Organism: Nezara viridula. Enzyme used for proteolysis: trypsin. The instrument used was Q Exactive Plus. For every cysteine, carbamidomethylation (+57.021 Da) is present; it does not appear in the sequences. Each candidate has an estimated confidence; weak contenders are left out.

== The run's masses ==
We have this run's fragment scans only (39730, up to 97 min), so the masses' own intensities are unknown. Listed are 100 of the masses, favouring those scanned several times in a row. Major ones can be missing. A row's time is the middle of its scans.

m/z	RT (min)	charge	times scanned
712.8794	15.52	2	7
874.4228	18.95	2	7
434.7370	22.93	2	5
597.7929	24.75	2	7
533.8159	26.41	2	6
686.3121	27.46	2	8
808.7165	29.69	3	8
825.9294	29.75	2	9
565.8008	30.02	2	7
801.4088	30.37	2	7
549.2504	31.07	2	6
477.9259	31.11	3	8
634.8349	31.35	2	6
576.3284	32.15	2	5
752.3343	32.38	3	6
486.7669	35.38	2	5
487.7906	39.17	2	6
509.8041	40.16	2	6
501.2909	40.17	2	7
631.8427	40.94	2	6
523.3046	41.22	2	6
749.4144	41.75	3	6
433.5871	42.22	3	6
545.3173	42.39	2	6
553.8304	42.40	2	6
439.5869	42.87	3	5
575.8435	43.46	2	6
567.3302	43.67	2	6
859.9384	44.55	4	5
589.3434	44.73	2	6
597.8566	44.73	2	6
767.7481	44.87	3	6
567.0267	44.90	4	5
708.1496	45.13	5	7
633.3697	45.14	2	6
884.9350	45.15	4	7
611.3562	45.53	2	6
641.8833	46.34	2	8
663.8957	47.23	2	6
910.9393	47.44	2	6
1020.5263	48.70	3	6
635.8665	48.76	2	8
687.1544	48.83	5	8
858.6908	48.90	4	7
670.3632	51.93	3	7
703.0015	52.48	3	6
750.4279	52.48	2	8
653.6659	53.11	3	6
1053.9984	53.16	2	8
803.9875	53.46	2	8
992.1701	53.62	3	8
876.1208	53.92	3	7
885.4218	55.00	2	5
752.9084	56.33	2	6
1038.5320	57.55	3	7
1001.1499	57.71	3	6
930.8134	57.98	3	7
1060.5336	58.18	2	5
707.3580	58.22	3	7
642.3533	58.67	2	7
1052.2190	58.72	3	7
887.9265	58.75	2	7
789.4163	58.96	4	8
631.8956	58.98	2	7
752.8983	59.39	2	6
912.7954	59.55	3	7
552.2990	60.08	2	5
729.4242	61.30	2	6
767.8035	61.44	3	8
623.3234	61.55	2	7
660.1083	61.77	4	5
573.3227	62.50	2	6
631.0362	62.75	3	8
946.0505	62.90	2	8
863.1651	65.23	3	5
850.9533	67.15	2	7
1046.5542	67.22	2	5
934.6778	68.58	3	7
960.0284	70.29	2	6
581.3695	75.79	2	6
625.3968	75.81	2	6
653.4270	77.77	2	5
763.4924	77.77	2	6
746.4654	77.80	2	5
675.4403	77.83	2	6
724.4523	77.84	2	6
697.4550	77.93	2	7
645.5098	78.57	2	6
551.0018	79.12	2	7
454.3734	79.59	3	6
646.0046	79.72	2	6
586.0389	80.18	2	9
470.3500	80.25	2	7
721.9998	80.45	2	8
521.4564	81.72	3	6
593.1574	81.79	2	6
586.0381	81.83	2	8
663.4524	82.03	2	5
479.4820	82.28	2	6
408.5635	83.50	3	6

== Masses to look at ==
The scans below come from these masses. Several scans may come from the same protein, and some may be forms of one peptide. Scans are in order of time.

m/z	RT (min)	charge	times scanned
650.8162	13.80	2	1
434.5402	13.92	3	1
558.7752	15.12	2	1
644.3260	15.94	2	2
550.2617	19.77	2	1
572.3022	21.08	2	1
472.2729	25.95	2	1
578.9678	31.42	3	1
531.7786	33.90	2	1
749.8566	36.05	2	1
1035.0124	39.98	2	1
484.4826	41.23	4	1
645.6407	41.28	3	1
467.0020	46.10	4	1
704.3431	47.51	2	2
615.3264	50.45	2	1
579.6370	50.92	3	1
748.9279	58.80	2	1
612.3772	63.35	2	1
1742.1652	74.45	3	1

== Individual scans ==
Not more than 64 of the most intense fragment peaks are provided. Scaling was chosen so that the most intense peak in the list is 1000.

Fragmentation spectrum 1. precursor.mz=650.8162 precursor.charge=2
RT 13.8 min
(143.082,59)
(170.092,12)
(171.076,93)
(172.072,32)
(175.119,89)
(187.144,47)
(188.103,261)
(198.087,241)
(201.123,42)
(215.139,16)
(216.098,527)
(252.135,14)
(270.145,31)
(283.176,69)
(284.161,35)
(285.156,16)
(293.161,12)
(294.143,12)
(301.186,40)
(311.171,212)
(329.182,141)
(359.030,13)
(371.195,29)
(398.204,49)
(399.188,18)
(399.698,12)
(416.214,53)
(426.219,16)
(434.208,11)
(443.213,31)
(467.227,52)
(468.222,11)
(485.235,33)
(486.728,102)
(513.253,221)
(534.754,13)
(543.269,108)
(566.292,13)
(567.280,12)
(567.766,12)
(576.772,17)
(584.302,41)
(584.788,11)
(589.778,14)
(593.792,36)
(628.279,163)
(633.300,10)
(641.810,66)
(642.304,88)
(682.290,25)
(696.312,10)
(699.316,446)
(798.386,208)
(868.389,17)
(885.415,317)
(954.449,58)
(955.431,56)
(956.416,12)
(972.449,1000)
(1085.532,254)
Annotation:
  175.119 y1 +R
  426.219 y3 +NH
  513.253 y4 +S
  628.279 y5 +D
  699.316 y6 +A
  798.386 y7 +V
  399.698 y7^2
  885.415 y8 +S
  443.213 y8^2
  972.449 y9 +S
  486.728 y9^2
  1085.532 y10 +I
  543.269 y10^2
  593.792 y11^2 +T
  216.098 b2 +NT
  329.182 b3 +I
  416.214 b4 +S
  682.290 y6-NH3
  868.389 y8-NH3
  434.208 y8-H2O^2
  955.431 y9-NH3
  534.754 y10-NH3^2
  584.788 y11-H2O^2
  198.087 b2-H2O
  311.171 b3-H2O
  398.204 b4-H2O
  399.188 b4-NH3
  485.235 b5-H2O
  584.302 b6-H2O
  188.103 a2
  301.186 a3
  641.810 prec-H2O^2
  642.304 prec-NH3^2
  187.144 int. TI-CO
  201.123 int. IS
  215.139 int. TI
ID: NTISSVADSNHR (high, 99%)
Source protein: Protein transport protein Sec24C (NEZAVI_LOCUS12574, A0A9P0HLV5)

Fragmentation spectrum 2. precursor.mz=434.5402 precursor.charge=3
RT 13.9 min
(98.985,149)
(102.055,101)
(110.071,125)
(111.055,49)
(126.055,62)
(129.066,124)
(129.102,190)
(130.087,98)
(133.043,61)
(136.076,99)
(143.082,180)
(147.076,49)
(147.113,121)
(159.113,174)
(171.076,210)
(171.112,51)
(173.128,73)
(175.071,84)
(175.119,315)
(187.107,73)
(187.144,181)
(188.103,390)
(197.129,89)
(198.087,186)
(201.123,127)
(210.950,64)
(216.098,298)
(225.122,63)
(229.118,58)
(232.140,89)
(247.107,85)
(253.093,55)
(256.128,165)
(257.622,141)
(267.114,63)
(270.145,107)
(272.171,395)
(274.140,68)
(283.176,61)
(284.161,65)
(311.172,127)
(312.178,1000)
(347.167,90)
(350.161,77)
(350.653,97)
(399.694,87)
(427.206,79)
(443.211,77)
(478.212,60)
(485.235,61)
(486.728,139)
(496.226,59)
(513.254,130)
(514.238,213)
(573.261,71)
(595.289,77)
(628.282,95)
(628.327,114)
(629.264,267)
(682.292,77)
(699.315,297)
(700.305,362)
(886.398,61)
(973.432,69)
Relative to scan 1, this peptide measures about 0.98 Da heavier. Shared peaks include scan 1's b2 and y1. Shifted by that mass: scan 1's y3 to 427.206, y4 to 514.238, y5 to 629.264, y6 to 700.305, y8 to 886.398.
Annotation:
  175.119 y1 +R
  312.178 y2 +H
  427.206 y3 +N[Deamidated]
  514.238 y4 +S
  257.622 y4^2
  629.264 y5 +D
  700.305 y6 +A
  350.653 y6^2
  886.398 y8 +SV
  973.432 y9 +S
  216.098 b2 +NT
  496.226 y4-H2O
  682.292 y6-H2O
  478.212 y9-H2O^2
  198.087 b2-H2O
  311.172 b3-H2O
  485.235 b5-H2O
  188.103 a2
  147.076 int. SS-CO
  159.113 int. SV-CO
  171.112 int. VA
  173.128 int. IS-CO
  175.071 int. SS
  187.107 int. SV
  201.123 int. IS
  253.093 int. N[Deamidated]H
  256.128 int. SSV-H2O
  274.140 int. SSV
  110.071 immonium H
ID: NTISSVADSN[Deamidated]HR (high, 99%)
Source protein: Protein transport protein Sec24C (NEZAVI_LOCUS12574, A0A9P0HLV5)

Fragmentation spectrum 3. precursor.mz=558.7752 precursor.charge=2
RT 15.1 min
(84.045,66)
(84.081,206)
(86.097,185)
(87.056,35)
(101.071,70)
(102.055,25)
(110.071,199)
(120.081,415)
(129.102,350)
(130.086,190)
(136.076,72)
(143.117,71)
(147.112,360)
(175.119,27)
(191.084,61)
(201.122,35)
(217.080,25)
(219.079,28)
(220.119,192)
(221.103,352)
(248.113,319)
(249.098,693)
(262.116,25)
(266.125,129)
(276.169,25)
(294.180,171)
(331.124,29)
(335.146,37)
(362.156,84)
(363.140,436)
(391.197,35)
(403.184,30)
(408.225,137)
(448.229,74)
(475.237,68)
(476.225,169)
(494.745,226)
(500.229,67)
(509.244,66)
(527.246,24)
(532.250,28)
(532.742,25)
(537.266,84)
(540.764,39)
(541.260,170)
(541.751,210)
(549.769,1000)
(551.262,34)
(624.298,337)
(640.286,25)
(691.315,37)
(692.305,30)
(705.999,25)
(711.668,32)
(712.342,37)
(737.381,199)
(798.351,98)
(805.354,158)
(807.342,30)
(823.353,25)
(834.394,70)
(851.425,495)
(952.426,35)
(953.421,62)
Annotation:
  147.112 y1 +K
  294.180 y2 +F
  408.225 y3 +N
  537.266 y4 +E
  624.298 y5 +S
  737.381 y6 +L
  851.425 y7 +N
  494.745 y8^2 +H
  266.125 b2 +QH
  129.102 y1-H2O
  130.086 y1-NH3
  276.169 y2-H2O
  391.197 y3-NH3
  834.394 y7-NH3
  248.113 b2-H2O
  249.098 b2-NH3
  362.156 b3-H2O
  363.140 b3-NH3
  475.237 b4-H2O
  476.225 b4-NH3
  691.315 b6-H2O
  692.305 b6-NH3
  805.354 b7-H2O
  403.184 b7-H2O^2
  952.426 b8-H2O
  101.071 a1
  549.769 prec-H2O^2
  201.122 int. LS
  217.080 int. SE
  262.116 int. NF
  331.124 int. SEN
  84.045 immonium E-H2O
  84.081 immonium K-NH3
  86.097 immonium L/I
  87.056 immonium N
  102.055 immonium E
  110.071 immonium H
  120.081 immonium F
ID: QHNLSENFK (high, 99%)
Source protein: V-type proton ATPase subunit C (NEZAVI_LOCUS4465, A0A9P0GZW4)

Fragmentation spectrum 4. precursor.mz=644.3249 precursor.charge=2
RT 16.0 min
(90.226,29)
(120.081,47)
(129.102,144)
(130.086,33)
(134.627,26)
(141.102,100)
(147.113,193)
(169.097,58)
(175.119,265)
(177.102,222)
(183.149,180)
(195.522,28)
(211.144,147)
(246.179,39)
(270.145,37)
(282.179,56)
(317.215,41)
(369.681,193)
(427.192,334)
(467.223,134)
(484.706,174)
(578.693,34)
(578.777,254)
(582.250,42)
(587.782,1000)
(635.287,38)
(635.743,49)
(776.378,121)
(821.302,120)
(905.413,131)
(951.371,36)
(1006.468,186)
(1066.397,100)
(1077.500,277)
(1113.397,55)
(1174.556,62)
Annotation:
  147.113 y1 +K
  246.179 y2 +V
  317.215 y3 +A
  776.378 y7
  905.413 y8 +E
  1006.468 y9 +T
  1077.500 y10 +A
  1174.556 y11 +P
  587.782 y11^2
  211.144 b2 +LP
  282.179 b3 +A
  129.102 y1-H2O
  130.086 y1-NH3
  578.777 y11-H2O^2
  183.149 a2
  141.102 int. PA-CO
  169.097 int. PA
  270.145 int. PAT
ID: LPATENSEEAVK (high, 99%)
Source protein: Cleavage and polyadenylation specificity factor subunit 3 (NEZAVI_LOCUS6489, A0A9P0MIF8)

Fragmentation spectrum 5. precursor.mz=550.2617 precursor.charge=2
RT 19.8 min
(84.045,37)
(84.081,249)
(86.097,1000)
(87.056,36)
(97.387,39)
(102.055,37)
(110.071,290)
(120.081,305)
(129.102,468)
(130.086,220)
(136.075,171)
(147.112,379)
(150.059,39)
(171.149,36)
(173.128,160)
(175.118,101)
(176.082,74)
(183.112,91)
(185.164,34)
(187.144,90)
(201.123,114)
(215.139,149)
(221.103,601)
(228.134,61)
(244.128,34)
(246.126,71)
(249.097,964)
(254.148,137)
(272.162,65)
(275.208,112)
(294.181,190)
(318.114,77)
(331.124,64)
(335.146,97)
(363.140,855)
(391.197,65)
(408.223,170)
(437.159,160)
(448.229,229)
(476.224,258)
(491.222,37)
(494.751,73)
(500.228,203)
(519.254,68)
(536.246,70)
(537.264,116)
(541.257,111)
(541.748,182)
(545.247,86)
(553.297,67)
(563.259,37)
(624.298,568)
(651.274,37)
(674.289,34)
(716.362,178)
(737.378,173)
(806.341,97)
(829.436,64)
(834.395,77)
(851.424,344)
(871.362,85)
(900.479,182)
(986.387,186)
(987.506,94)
Relative to scan 3, this peptide measures about 17.03 Da lighter. Shared peaks include scan 3's y1, y2, y3, y4, y5, y6 and y7. Shifted by that mass: that scan's b2 to 249.097.
Annotation:
  147.112 y1 +K
  294.181 y2 +F
  408.223 y3 +N
  537.264 y4 +E
  624.298 y5 +S
  737.378 y6 +L
  851.424 y7 +N
  249.097 b2 +[Gln->pyro-Glu]-QH
  363.140 b3 +N
  476.224 b4 +L
  563.259 b5 +S
  806.341 b7 +EN
  129.102 y1-H2O
  130.086 y1-NH3
  391.197 y3-NH3
  519.254 y4-H2O
  834.395 y7-NH3
  545.247 b5-H2O
  674.289 b6-H2O
  84.045 a1
  221.103 a2
  335.146 a3
  448.229 a4
  541.257 prec-H2O^2
  541.748 prec-NH3^2
  173.128 int. LS-CO
  183.112 int. LS-H2O
  201.123 int. LS
  228.134 int. NL
  331.124 int. SEN
  84.081 immonium K-NH3
  86.097 immonium L/I
  87.056 immonium N
  102.055 immonium E
  110.071 immonium H
  120.081 immonium F
ID: [Gln->pyro-Glu]-QHNLSENFK (high, 99%)
Source protein: V-type proton ATPase subunit C (NEZAVI_LOCUS4465, A0A9P0GZW4)

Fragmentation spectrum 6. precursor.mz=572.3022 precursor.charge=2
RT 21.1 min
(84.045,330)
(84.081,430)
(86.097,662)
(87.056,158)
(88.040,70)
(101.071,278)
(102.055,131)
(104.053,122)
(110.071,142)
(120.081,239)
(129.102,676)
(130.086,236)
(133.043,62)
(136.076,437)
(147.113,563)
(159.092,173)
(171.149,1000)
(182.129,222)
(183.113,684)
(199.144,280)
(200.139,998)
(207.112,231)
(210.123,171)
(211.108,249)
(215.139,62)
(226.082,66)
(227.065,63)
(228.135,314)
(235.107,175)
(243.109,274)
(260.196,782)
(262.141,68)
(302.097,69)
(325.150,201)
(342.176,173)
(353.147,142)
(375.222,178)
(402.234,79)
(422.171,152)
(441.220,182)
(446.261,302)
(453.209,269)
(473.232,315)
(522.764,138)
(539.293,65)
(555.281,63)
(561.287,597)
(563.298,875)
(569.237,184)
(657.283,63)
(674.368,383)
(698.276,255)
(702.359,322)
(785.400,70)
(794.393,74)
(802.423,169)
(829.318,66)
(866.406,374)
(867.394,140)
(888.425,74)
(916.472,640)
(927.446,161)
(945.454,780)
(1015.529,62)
Annotation:
  147.113 y1 +K
  260.196 y2 +L
  375.222 y3 +D
  446.261 y4 +A
  561.287 y5 +D
  674.368 y6 +I
  802.423 y7 +Q
  916.472 y8 +N
  228.135 b2 +QV
  342.176 b3 +N
  129.102 y1-H2O
  130.086 y1-NH3
  785.400 y7-NH3
  210.123 b2-H2O
  211.108 b2-NH3
  325.150 b3-NH3
  453.209 b4-NH3
  866.406 b8-H2O
  101.071 a1
  200.139 a2
  563.298 prec-H2O^2
  243.109 int. NQ
  302.097 int. DAD
  84.045 immonium Q-NH3
  84.081 immonium K-NH3
  86.097 immonium L/I
  87.056 immonium N
  88.040 immonium D
ID: QVNQIDADLK (high, 99%)
Source protein: V-type proton ATPase subunit C (NEZAVI_LOCUS4465, A0A9P0GZW4)

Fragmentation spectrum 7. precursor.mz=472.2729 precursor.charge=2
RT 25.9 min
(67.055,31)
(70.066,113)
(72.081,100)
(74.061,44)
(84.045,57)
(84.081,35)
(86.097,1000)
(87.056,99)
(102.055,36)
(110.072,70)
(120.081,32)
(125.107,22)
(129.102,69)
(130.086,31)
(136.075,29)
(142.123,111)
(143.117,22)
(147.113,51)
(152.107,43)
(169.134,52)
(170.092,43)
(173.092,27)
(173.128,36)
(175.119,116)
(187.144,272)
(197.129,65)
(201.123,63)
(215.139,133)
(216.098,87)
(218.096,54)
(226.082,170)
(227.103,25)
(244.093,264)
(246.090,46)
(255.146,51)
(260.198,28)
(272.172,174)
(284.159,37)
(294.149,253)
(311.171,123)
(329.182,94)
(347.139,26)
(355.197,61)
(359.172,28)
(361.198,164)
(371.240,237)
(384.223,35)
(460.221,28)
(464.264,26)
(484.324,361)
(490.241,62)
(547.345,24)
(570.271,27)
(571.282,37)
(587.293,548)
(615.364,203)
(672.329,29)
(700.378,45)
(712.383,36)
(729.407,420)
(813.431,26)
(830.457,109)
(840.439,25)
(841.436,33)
Annotation:
  175.119 y1 +R
  272.172 y2 +P
  371.240 y3 +V
  484.324 y4 +I
  615.364 y5 +M
  729.407 y6 +N
  830.457 y7 +T
  215.139 b2 +LT
  329.182 b3 +N
  460.221 b4 +M
  255.146 y2-NH3
  712.383 y6-NH3
  813.431 y7-NH3
  197.129 b2-H2O
  311.171 b3-H2O
  187.144 a2
  216.098 int. TN
  218.096 int. NM-CO
  246.090 int. NM
  347.139 int. TNM
  359.172 int. NMI
  70.066 immonium P
  72.081 immonium V
  74.061 immonium T
  86.097 immonium L/I
  87.056 immonium N
ID: LTNMIVPR (high, 99%)
Source protein: V-type proton ATPase subunit C (NEZAVI_LOCUS4465, A0A9P0GZW4)

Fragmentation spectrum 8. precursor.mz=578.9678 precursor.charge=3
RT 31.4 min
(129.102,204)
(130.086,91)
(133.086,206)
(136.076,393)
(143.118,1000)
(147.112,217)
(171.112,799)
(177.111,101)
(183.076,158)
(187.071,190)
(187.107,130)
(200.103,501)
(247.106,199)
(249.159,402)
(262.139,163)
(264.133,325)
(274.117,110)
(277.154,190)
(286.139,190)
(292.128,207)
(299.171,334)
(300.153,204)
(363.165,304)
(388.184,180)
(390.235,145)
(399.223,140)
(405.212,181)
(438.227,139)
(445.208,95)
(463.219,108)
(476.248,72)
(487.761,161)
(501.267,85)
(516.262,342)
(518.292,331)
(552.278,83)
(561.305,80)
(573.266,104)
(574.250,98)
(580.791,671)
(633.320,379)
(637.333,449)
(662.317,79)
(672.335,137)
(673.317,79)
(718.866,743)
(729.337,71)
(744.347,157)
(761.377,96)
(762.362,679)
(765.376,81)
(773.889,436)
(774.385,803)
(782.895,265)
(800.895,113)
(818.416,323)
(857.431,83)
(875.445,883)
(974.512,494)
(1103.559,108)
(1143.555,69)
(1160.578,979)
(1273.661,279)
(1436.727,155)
Annotation:
  147.112 y1 +K
  262.139 y2 +D
  390.235 y3 +K
  518.292 y4 +Q
  633.320 y5 +D
  762.362 y6 +E
  875.445 y7 +L
  438.227 y7^2
  974.512 y8 +V
  487.761 y8^2
  1103.559 y9 +E
  552.278 y9^2
  1160.578 y10 +G
  580.791 y10^2
  1273.661 y11 +L
  637.333 y11^2
  1436.727 y12 +Y
  718.866 y12^2
  782.895 y13^2 +Q
  818.416 y14^2 +A
  171.112 b2 +VA
  299.171 b3 +Q
  761.377 b7
  129.102 y1-H2O
  130.086 y1-NH3
  187.107 y3-NH3^2
  501.267 y4-NH3
  857.431 y7-H2O
  1143.555 y10-NH3
  773.889 y13-H2O^2
  774.385 y13-NH3^2
  445.208 b4-NH3
  744.347 b7-NH3
  143.118 a2
  187.071 int. GE
  200.103 int. AQ
  249.159 int. YL-CO
  264.133 int. QY-CO
  277.154 int. YL
  286.139 int. GEV
  292.128 int. QY
  300.153 int. LGE
  363.165 int. AQY
  399.223 int. LGEV
  405.212 int. QYL
  463.219 int. YLGE
  476.248 int. AQYL
  136.076 immonium Y
ID: VAQYLGEVLEDQKDK (high, 99%)
Source protein: V-type proton ATPase subunit C (NEZAVI_LOCUS4465, A0A9P0GZW4)

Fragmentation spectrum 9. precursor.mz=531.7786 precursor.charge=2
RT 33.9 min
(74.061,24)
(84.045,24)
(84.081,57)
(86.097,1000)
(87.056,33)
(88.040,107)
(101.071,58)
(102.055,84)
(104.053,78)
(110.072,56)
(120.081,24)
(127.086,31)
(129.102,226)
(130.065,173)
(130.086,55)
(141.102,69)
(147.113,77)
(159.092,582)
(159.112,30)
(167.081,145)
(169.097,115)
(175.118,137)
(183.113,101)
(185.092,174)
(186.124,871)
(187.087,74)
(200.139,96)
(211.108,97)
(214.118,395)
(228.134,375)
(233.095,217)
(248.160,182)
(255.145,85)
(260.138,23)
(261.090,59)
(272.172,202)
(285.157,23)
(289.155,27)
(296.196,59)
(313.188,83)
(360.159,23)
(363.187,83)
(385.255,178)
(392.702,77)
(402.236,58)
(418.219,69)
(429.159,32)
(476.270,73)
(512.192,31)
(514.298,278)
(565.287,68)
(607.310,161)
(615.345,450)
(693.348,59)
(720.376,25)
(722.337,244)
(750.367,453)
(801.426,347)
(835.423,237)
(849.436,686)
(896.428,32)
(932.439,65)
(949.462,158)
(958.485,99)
Annotation:
  147.113 y1 +K
  248.160 y2 +T
  363.187 y3 +D
  476.270 y4 +L
  607.310 y5 +M
  722.337 y6 +D
  835.423 y7 +I
  418.219 y7^2
  949.462 y8 +N
  228.134 b2 +IN
  129.102 y1-H2O
  130.086 y1-NH3
  932.439 y8-NH3
  211.108 b2-NH3
  200.139 a2
  360.159 int. IDM
  74.061 immonium T
  84.081 immonium K-NH3
  86.097 immonium L/I
  87.056 immonium N
  88.040 immonium D
  104.053 immonium M
ID: INIDMLDTK (high, 99%)
Source protein: V-type proton ATPase subunit C (NEZAVI_LOCUS4465, A0A9P0GZW4)

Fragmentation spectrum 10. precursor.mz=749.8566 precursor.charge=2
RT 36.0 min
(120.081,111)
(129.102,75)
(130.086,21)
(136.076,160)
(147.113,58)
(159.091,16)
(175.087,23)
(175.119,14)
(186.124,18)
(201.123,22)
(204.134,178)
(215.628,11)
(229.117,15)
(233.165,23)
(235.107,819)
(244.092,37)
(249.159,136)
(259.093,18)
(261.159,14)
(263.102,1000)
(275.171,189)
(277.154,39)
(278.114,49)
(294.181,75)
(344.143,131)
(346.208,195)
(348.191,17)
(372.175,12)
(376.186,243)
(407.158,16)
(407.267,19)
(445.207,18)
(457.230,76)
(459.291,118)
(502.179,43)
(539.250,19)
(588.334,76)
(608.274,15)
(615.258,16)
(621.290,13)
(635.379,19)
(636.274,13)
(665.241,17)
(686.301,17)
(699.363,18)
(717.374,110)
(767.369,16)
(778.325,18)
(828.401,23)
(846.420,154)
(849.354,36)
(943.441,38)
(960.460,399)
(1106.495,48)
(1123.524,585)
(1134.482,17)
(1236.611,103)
Annotation:
  147.113 y1 +K
  204.134 y2 +G
  275.171 y3 +A
  346.208 y4 +A
  459.291 y5 +L
  588.334 y6 +E
  717.374 y7 +E
  846.420 y8 +E
  960.460 y9 +N
  1123.524 y10 +Y
  1236.611 y11 +I
  263.102 b2 +DF
  376.186 b3 +I
  539.250 b4 +Y
  129.102 y1-H2O
  130.086 y1-NH3
  186.124 y2-H2O
  699.363 y7-H2O
  828.401 y8-H2O
  943.441 y9-NH3
  1106.495 y10-NH3
  235.107 a2
  348.191 a3
  233.165 int. FI-CO
  244.092 int. NE
  249.159 int. IY-CO
  259.093 int. EE
  261.159 int. FI
  277.154 int. IY
  278.114 int. YN
  372.175 int. EEL
  407.158 int. YNE
  502.179 int. NEEE
  120.081 immonium F
  136.076 immonium Y
ID: DFIYNEEELAAGK (high, 99%)
Source protein: V-type proton ATPase subunit C (NEZAVI_LOCUS4465, A0A9P0GZW4)

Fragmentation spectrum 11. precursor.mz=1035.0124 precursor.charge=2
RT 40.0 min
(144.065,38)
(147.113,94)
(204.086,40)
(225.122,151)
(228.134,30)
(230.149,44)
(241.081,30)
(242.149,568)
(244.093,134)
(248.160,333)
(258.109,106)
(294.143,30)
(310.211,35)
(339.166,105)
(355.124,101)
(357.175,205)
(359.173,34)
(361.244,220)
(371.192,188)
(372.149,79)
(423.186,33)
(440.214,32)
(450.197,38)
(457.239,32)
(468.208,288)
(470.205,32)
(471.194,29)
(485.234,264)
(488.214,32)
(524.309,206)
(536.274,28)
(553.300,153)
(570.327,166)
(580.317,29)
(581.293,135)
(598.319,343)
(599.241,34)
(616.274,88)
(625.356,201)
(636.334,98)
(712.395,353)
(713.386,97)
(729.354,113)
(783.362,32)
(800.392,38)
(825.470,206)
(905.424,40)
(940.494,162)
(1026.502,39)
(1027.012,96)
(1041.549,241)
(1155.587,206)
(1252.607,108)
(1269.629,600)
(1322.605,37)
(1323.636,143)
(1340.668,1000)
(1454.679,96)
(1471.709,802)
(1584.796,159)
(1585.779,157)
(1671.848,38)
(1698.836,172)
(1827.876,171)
Annotation:
  147.113 y1 +K
  248.160 y2 +T
  361.244 y3 +I
  524.309 y4 +Y
  625.356 y5 +T
  825.470 y7 +LS
  940.494 y8 +D
  1041.549 y9 +T
  1155.587 y10 +N
  1269.629 y11 +N
  1340.668 y12 +A
  1471.709 y13 +M
  1584.796 y14 +L
  1698.836 y15 +N
  1827.876 y16 +E
  242.149 b2 +LQ
  371.192 b3 +E
  485.234 b4 +N
  598.319 b5 +L
  729.354 b6 +M
  800.392 b7 +A
  230.149 y2-H2O
  1252.607 y11-NH3
  1323.636 y12-NH3
  1454.679 y13-NH3
  225.122 b2-NH3
  468.208 b4-NH3
  581.293 b5-NH3
  783.362 b7-NH3
  457.239 a4
  570.327 a5
  1026.502 prec-NH3^2
  228.134 int. NL
  244.093 int. EN
  258.109 int. QE
  339.166 int. ENL-H2O
  357.175 int. ENL
  359.173 int. NLM
  372.149 int. QEN
  488.214 int. ENLM
ID: LQENLMANNTDLSTYITK (high, 99%)
Source protein: V-type proton ATPase subunit C (NEZAVI_LOCUS4465, A0A9P0GZW4)

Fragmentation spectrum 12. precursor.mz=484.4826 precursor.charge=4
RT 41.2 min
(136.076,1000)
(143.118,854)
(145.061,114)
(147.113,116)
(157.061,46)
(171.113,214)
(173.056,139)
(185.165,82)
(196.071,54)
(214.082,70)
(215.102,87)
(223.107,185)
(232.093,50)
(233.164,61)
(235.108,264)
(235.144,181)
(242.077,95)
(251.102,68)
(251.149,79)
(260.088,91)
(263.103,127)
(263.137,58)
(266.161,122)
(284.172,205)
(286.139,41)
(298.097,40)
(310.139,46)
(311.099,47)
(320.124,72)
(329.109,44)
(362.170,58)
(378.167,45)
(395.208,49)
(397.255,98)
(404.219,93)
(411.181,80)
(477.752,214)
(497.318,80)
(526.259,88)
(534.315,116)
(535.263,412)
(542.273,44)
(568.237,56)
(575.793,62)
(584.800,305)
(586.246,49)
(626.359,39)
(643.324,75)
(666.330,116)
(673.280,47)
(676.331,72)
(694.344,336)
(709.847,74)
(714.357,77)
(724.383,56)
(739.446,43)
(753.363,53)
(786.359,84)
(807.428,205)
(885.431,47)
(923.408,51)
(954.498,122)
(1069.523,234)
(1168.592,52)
Annotation:
  147.113 y1 +K
  284.172 y2 +H
  397.255 y3 +L
  534.315 y4 +H
  694.344 y5 +C
  807.428 y6 +L
  404.219 y6^2
  954.498 y7 +F
  477.752 y7^2
  1069.523 y8 +D
  535.263 y8^2
  1168.592 y9 +V
  584.800 y9^2
  666.330 y10^2 +Y
  709.847 y11^2 +S
  753.363 y12^2 +S
  171.113 b2 +GL
  286.139 b3 +D
  266.161 y2-H2O
  526.259 y8-H2O^2
  575.793 y9-H2O^2
  586.246 b7-H2O
  143.118 a2
  145.061 int. GS
  173.056 int. DG
  214.082 int. GSS-H2O
  215.102 int. VD
  223.107 int. SY-CO
  232.093 int. GSS
  235.108 int. DF-CO
  235.144 int. YV-CO
  242.077 int. DGS-H2O
  251.102 int. SY
  251.149 int. HL
  260.088 int. DGS
  263.103 int. DF
  263.137 int. YV
  298.097 int. CH
  362.170 int. VDF
  378.167 int. YVD
  411.181 int. LCH
  136.076 immonium Y
ID: GLDGSSSYVDFLCHLHK (high, 99%)
Source protein: Protein transport protein Sec24C (NEZAVI_LOCUS12574, A0A9P0HLV5)

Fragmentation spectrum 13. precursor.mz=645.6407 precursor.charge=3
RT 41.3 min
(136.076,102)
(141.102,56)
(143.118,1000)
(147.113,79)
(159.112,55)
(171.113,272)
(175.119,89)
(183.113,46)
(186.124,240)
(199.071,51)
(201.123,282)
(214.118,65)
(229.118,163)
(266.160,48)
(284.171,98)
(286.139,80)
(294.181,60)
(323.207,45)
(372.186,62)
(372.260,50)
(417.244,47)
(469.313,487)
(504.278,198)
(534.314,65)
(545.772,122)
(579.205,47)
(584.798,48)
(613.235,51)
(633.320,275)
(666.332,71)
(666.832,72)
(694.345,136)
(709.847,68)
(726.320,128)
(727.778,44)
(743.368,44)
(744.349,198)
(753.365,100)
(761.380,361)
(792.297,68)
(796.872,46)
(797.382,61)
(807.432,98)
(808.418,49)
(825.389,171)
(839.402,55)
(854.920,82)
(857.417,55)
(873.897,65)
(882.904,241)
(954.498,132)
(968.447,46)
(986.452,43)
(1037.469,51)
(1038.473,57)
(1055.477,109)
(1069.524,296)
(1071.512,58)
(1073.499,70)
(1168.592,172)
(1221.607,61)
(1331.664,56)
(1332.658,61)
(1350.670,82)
Same neutral mass as scan 12, in a different charge state and at about the same time. The peaks in common include scan 12's y6, y7, y8, y9, y9^2, y10^2, y11^2 and y12^2.
Annotation:
  147.113 y1 +K
  284.171 y2 +H
  534.314 y4 +HL
  694.345 y5 +C
  807.432 y6 +L
  954.498 y7 +F
  1069.524 y8 +D
  1168.592 y9 +V
  584.798 y9^2
  1331.664 y10 +Y
  666.332 y10^2
  709.847 y11^2 +S
  753.365 y12^2 +S
  796.872 y13^2 +S
  825.389 y14^2 +G
  882.904 y15^2 +D
  171.113 b2 +GL
  286.139 b3 +D
  266.160 y2-H2O
  873.897 y15-H2O^2
  143.118 a2
  201.123 int. LD-CO
  229.118 int. LD
  136.076 immonium Y
  666.832 y10^2 M+1
  1332.658 y10 M+1
ID: GLDGSSSYVDFLCHLHK (high, 99%)
Source protein: Protein transport protein Sec24C (NEZAVI_LOCUS12574, A0A9P0HLV5)
Further peaks fit a co-eluting peptide: ESNYHLLESVQESLER, 3+, precursor 644.98. Ions: y1 175.119, y3 417.244, y4 504.278, y5 633.320, y6 761.380, b7 857.417, b8 986.452

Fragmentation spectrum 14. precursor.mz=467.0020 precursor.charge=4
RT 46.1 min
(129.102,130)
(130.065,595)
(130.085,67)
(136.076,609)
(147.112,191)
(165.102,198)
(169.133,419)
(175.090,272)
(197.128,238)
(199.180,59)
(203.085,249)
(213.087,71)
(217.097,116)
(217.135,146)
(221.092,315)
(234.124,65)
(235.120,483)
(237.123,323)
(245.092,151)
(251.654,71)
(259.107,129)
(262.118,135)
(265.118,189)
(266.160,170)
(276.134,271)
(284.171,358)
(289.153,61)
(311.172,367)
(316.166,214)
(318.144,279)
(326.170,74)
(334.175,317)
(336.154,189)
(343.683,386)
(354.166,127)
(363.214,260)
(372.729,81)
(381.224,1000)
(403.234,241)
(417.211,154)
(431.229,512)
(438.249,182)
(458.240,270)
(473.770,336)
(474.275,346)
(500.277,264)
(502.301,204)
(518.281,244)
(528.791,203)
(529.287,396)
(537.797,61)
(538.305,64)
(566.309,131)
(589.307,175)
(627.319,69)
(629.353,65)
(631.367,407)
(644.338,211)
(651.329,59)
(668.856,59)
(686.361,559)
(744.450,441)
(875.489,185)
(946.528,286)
Annotation:
  147.112 y1 +K
  284.171 y2 +H
  381.224 y3 +P
  518.281 y4 +H
  631.367 y5 +I
  744.450 y6 +L
  372.729 y6^2
  875.489 y7 +M
  438.249 y7^2
  946.528 y8 +A
  473.770 y8^2
  537.797 y9^2 +Q
  221.092 b2 +YG
  334.175 b3 +L
  431.229 b4 +P
  644.338 b6 +VN
  129.102 y1-H2O
  130.085 y1-NH3
  266.160 y2-H2O
  363.214 y3-H2O
  529.287 y9-NH3^2
  316.166 b3-H2O
  627.319 b6-NH3
  403.234 a4
  169.133 int. PV-CO
  175.090 int. AM-CO
  197.128 int. PV
  203.085 int. AM
  234.124 int. NF-CO
  235.120 int. HP
  262.118 int. NF
  276.134 int. FQ
  311.172 int. PVN
  458.240 int. PVNF
  136.076 immonium Y
  474.275 y8^2 M+1
ID: YGLPVNFQAMLIHPHK (high, 99%)
Source protein: V-type proton ATPase subunit C (NEZAVI_LOCUS4465, A0A9P0GZW4)

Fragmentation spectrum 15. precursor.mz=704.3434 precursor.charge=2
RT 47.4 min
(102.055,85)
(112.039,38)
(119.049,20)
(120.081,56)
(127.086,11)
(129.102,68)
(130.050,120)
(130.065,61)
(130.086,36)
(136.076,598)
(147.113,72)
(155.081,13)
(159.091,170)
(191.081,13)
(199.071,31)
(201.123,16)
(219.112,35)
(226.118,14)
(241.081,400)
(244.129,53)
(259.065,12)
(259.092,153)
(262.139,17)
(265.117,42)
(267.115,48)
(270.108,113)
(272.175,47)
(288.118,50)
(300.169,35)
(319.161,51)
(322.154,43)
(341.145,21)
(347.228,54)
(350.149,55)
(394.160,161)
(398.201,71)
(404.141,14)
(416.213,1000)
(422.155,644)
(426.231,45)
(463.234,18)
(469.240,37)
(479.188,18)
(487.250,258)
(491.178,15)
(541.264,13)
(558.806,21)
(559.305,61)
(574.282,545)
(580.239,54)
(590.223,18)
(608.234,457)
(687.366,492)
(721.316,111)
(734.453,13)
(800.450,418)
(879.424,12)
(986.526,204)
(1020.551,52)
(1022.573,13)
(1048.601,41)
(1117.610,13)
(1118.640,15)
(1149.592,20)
Annotation:
  147.113 y1 +K
  262.139 y2 +D
  319.161 y3 +G
  416.213 y4 +P
  487.250 y5 +A
  574.282 y6 +S
  687.366 y7 +I
  800.450 y8 +L
  986.526 y9 +W
  1149.592 y10 +Y
  130.050 b1 +[Acetyl]-S
  259.092 b2 +E
  422.155 b3 +Y
  608.234 b4 +W
  721.316 b5 +L
  129.102 y1-H2O
  130.086 y1-NH3
  244.129 y2-H2O
  398.201 y4-H2O
  469.240 y5-H2O
  241.081 b2-H2O
  404.141 b3-H2O
  590.223 b4-H2O
  102.055 a1
  394.160 a3
  580.239 a4
  127.086 int. PG-CO
  155.081 int. PG
  201.123 int. IS
  226.118 int. APG
  270.108 int. PGD
  272.175 int. WL-CO
  300.169 int. WL
  322.154 int. YW-CO
  341.145 int. APGD
  350.149 int. YW
  463.234 int. YWL
  479.188 int. EYW
  136.076 immonium Y
  159.091 immonium W
ID: [Acetyl]-SEYWLISAPGDK (high, 99%)
Source protein: V-type proton ATPase subunit C (NEZAVI_LOCUS4465, A0A9P0GZW4)

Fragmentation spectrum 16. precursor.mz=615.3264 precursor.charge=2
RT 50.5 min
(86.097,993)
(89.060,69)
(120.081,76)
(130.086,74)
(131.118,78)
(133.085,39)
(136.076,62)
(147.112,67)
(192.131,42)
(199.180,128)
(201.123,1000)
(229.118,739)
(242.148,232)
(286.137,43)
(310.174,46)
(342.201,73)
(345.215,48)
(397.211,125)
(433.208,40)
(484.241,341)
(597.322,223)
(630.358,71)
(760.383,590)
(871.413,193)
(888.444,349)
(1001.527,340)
Annotation:
  147.112 y1 +K
  310.174 y2 +Y
  397.211 y3 +S
  484.241 y4 +S
  597.322 y5 +L
  760.383 y6 +Y
  888.444 y7 +Q
  1001.527 y8 +L
  229.118 b2 +DL
  342.201 b3 +L
  130.086 y1-NH3
  871.413 y7-NH3
  201.123 a2
  242.148 int. LQ
  86.097 immonium L/I
  136.076 immonium Y
ID: DLLQYLSSYK (high, 99%)
Source protein: PBZ-type domain-containing protein (NEZAVI_LOCUS7658, A0A9P0H9T7)

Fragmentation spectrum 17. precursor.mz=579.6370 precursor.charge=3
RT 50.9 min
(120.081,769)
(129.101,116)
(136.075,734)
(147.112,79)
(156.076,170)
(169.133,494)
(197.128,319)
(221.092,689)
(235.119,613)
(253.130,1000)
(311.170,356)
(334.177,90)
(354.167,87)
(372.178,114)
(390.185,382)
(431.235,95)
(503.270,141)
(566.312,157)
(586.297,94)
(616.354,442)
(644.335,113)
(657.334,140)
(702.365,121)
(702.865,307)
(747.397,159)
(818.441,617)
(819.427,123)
Against scan 14, this peptide measures about 128.09 Da lighter. Shared peaks include that scan's b2, b3, b4 and b6. Shifted by that mass: that scan's y2 to 156.076 (y1 here), y3 to 253.130 (y2 here), y4 to 390.185 (y3 here), y5 to 503.270 (y4 here), y6 to 616.354 (y5 here).
Annotation:
  156.076 y1 +H
  253.130 y2 +P
  390.185 y3 +H
  503.270 y4 +I
  616.354 y5 +L
  747.397 y6 +M
  818.441 y7 +A
  702.365 y12^2
  221.092 b2 +YG
  334.177 b3 +L
  431.235 b4 +P
  644.335 b6 +VN
  235.119 y2-H2O
  372.178 y3-H2O
  169.133 int. PV-CO
  197.128 int. PV
  311.170 int. PVN
  586.297 int. PVNFQ
  657.334 int. PVNFQA
  120.081 immonium F
  136.075 immonium Y
ID: YGLPVNFQAMLIHPH (high, 99%)
Source protein: V-type proton ATPase subunit C (NEZAVI_LOCUS4465, A0A9P0GZW4)

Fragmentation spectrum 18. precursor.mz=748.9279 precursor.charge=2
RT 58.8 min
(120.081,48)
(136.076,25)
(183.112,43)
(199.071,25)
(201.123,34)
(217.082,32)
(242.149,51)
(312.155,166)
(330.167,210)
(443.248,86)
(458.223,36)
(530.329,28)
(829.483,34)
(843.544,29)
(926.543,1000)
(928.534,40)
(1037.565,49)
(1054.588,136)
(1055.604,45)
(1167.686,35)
Annotation:
  530.329 y4
  829.483 y6 +WL
  926.543 y7 +P
  1054.588 y8 +Q
  1167.686 y9 +L
  201.123 b2 +LS
  330.167 b3 +E
  443.248 b4 +L
  1037.565 y8-NH3
  183.112 b2-H2O
  312.155 b3-H2O
  199.071 int. SE-H2O
  217.082 int. SE
  242.149 int. LQ
  458.223 int. SELQ
ID: LSELQPWLEILR (high, 99%)
Source protein: PBZ-type domain-containing protein (NEZAVI_LOCUS7658, A0A9P0H9T7)

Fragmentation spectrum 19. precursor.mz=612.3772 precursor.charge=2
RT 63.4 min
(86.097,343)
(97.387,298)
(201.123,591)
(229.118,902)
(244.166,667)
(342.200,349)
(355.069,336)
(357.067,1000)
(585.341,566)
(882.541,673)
Annotation:
  244.166 y2 +PK
  585.341 y5 +PMI
  882.541 y8 +ALL
  229.118 b2 +DL
  342.200 b3 +L
  201.123 a2
  86.097 immonium L/I
ID: DLLALLPMIPK (fairly high, 90%)
Source protein: N-terminal kinase-like protein (NEZAVI_LOCUS4509, A0A9P0EFB8)

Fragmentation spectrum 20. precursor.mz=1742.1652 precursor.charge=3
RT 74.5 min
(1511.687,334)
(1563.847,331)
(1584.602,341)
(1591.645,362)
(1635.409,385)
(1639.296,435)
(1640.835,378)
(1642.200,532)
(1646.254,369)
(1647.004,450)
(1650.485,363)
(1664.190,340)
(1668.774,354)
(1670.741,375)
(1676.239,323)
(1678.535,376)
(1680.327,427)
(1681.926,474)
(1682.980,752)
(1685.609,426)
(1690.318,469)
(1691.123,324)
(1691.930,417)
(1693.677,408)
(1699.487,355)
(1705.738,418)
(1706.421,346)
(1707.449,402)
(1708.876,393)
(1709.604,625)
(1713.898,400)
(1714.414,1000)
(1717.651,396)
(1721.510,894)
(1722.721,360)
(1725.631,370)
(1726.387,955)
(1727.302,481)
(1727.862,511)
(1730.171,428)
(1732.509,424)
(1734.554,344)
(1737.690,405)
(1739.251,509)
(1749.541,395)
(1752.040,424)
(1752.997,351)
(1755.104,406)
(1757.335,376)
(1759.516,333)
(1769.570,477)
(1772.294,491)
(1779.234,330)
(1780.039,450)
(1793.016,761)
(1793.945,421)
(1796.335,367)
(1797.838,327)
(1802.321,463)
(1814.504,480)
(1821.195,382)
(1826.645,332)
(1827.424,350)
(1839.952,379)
Annotation: -
ID: none found

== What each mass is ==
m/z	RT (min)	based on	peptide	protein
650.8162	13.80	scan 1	NTISSVADSNHR	Protein transport protein Sec24C (A0A9P0HLV5)
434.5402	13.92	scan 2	NTISSVADSN[Deamidated]HR	Protein transport protein Sec24C (A0A9P0HLV5)
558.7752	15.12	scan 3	QHNLSENFK	V-type proton ATPase subunit C (A0A9P0GZW4)
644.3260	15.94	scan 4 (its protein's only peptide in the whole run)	LPATENSEEAVK	Cleavage and polyadenylation specificity factor subunit 3 (A0A9P0MIF8) (rests on one peptide)
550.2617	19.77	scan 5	[Gln->pyro-Glu]-QHNLSENFK	V-type proton ATPase subunit C (A0A9P0GZW4)
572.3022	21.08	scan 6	QVNQIDADLK	V-type proton ATPase subunit C (A0A9P0GZW4)
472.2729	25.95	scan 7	LTNMIVPR	V-type proton ATPase subunit C (A0A9P0GZW4)
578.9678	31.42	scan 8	VAQYLGEVLEDQKDK	V-type proton ATPase subunit C (A0A9P0GZW4)
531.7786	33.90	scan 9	INIDMLDTK	V-type proton ATPase subunit C (A0A9P0GZW4)
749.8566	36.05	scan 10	DFIYNEEELAAGK	V-type proton ATPase subunit C (A0A9P0GZW4)
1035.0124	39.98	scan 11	LQENLMANNTDLSTYITK	V-type proton ATPase subunit C (A0A9P0GZW4)
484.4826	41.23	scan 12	GLDGSSSYVDFLCHLHK	Protein transport protein Sec24C (A0A9P0HLV5)
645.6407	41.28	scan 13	GLDGSSSYVDFLCHLHK	Protein transport protein Sec24C (A0A9P0HLV5)
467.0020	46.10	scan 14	YGLPVNFQAMLIHPHK	V-type proton ATPase subunit C (A0A9P0GZW4)
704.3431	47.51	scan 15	[Acetyl]-SEYWLISAPGDK	V-type proton ATPase subunit C (A0A9P0GZW4)
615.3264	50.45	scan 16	DLLQYLSSYK	PBZ-type domain-containing protein (A0A9P0H9T7)
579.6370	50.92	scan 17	YGLPVNFQAMLIHPH	V-type proton ATPase subunit C (A0A9P0GZW4)
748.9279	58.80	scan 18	LSELQPWLEILR	PBZ-type domain-containing protein (A0A9P0H9T7)
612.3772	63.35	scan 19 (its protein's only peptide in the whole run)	DLLALLPMIPK	N-terminal kinase-like protein (A0A9P0EFB8) (rests on one peptide)
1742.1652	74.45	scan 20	no label	-

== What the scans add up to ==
- Scans 1, 2, 12 and 13: 2 peptides of Protein transport protein Sec24C (NEZAVI_LOCUS12574, A0A9P0HLV5). These scans cover residues 1198-1209 and 1235-1251 of its 1258 residues.
- Scans 3, 5, 6, 7, 8, 9, 10, 11, 14, 15 and 17: 10 peptides of V-type proton ATPase subunit C (NEZAVI_LOCUS4465, A0A9P0GZW4). These scans cover residues 2-13, 29-37, 72-104, 128-137, 204-211, 250-262, 310-325 and 379-387 of its 388 residues.
- Scans 16 and 18: 2 peptides of PBZ-type domain-containing protein (NEZAVI_LOCUS7658, A0A9P0H9T7). These scans cover residues 325-346 of its 585 residues.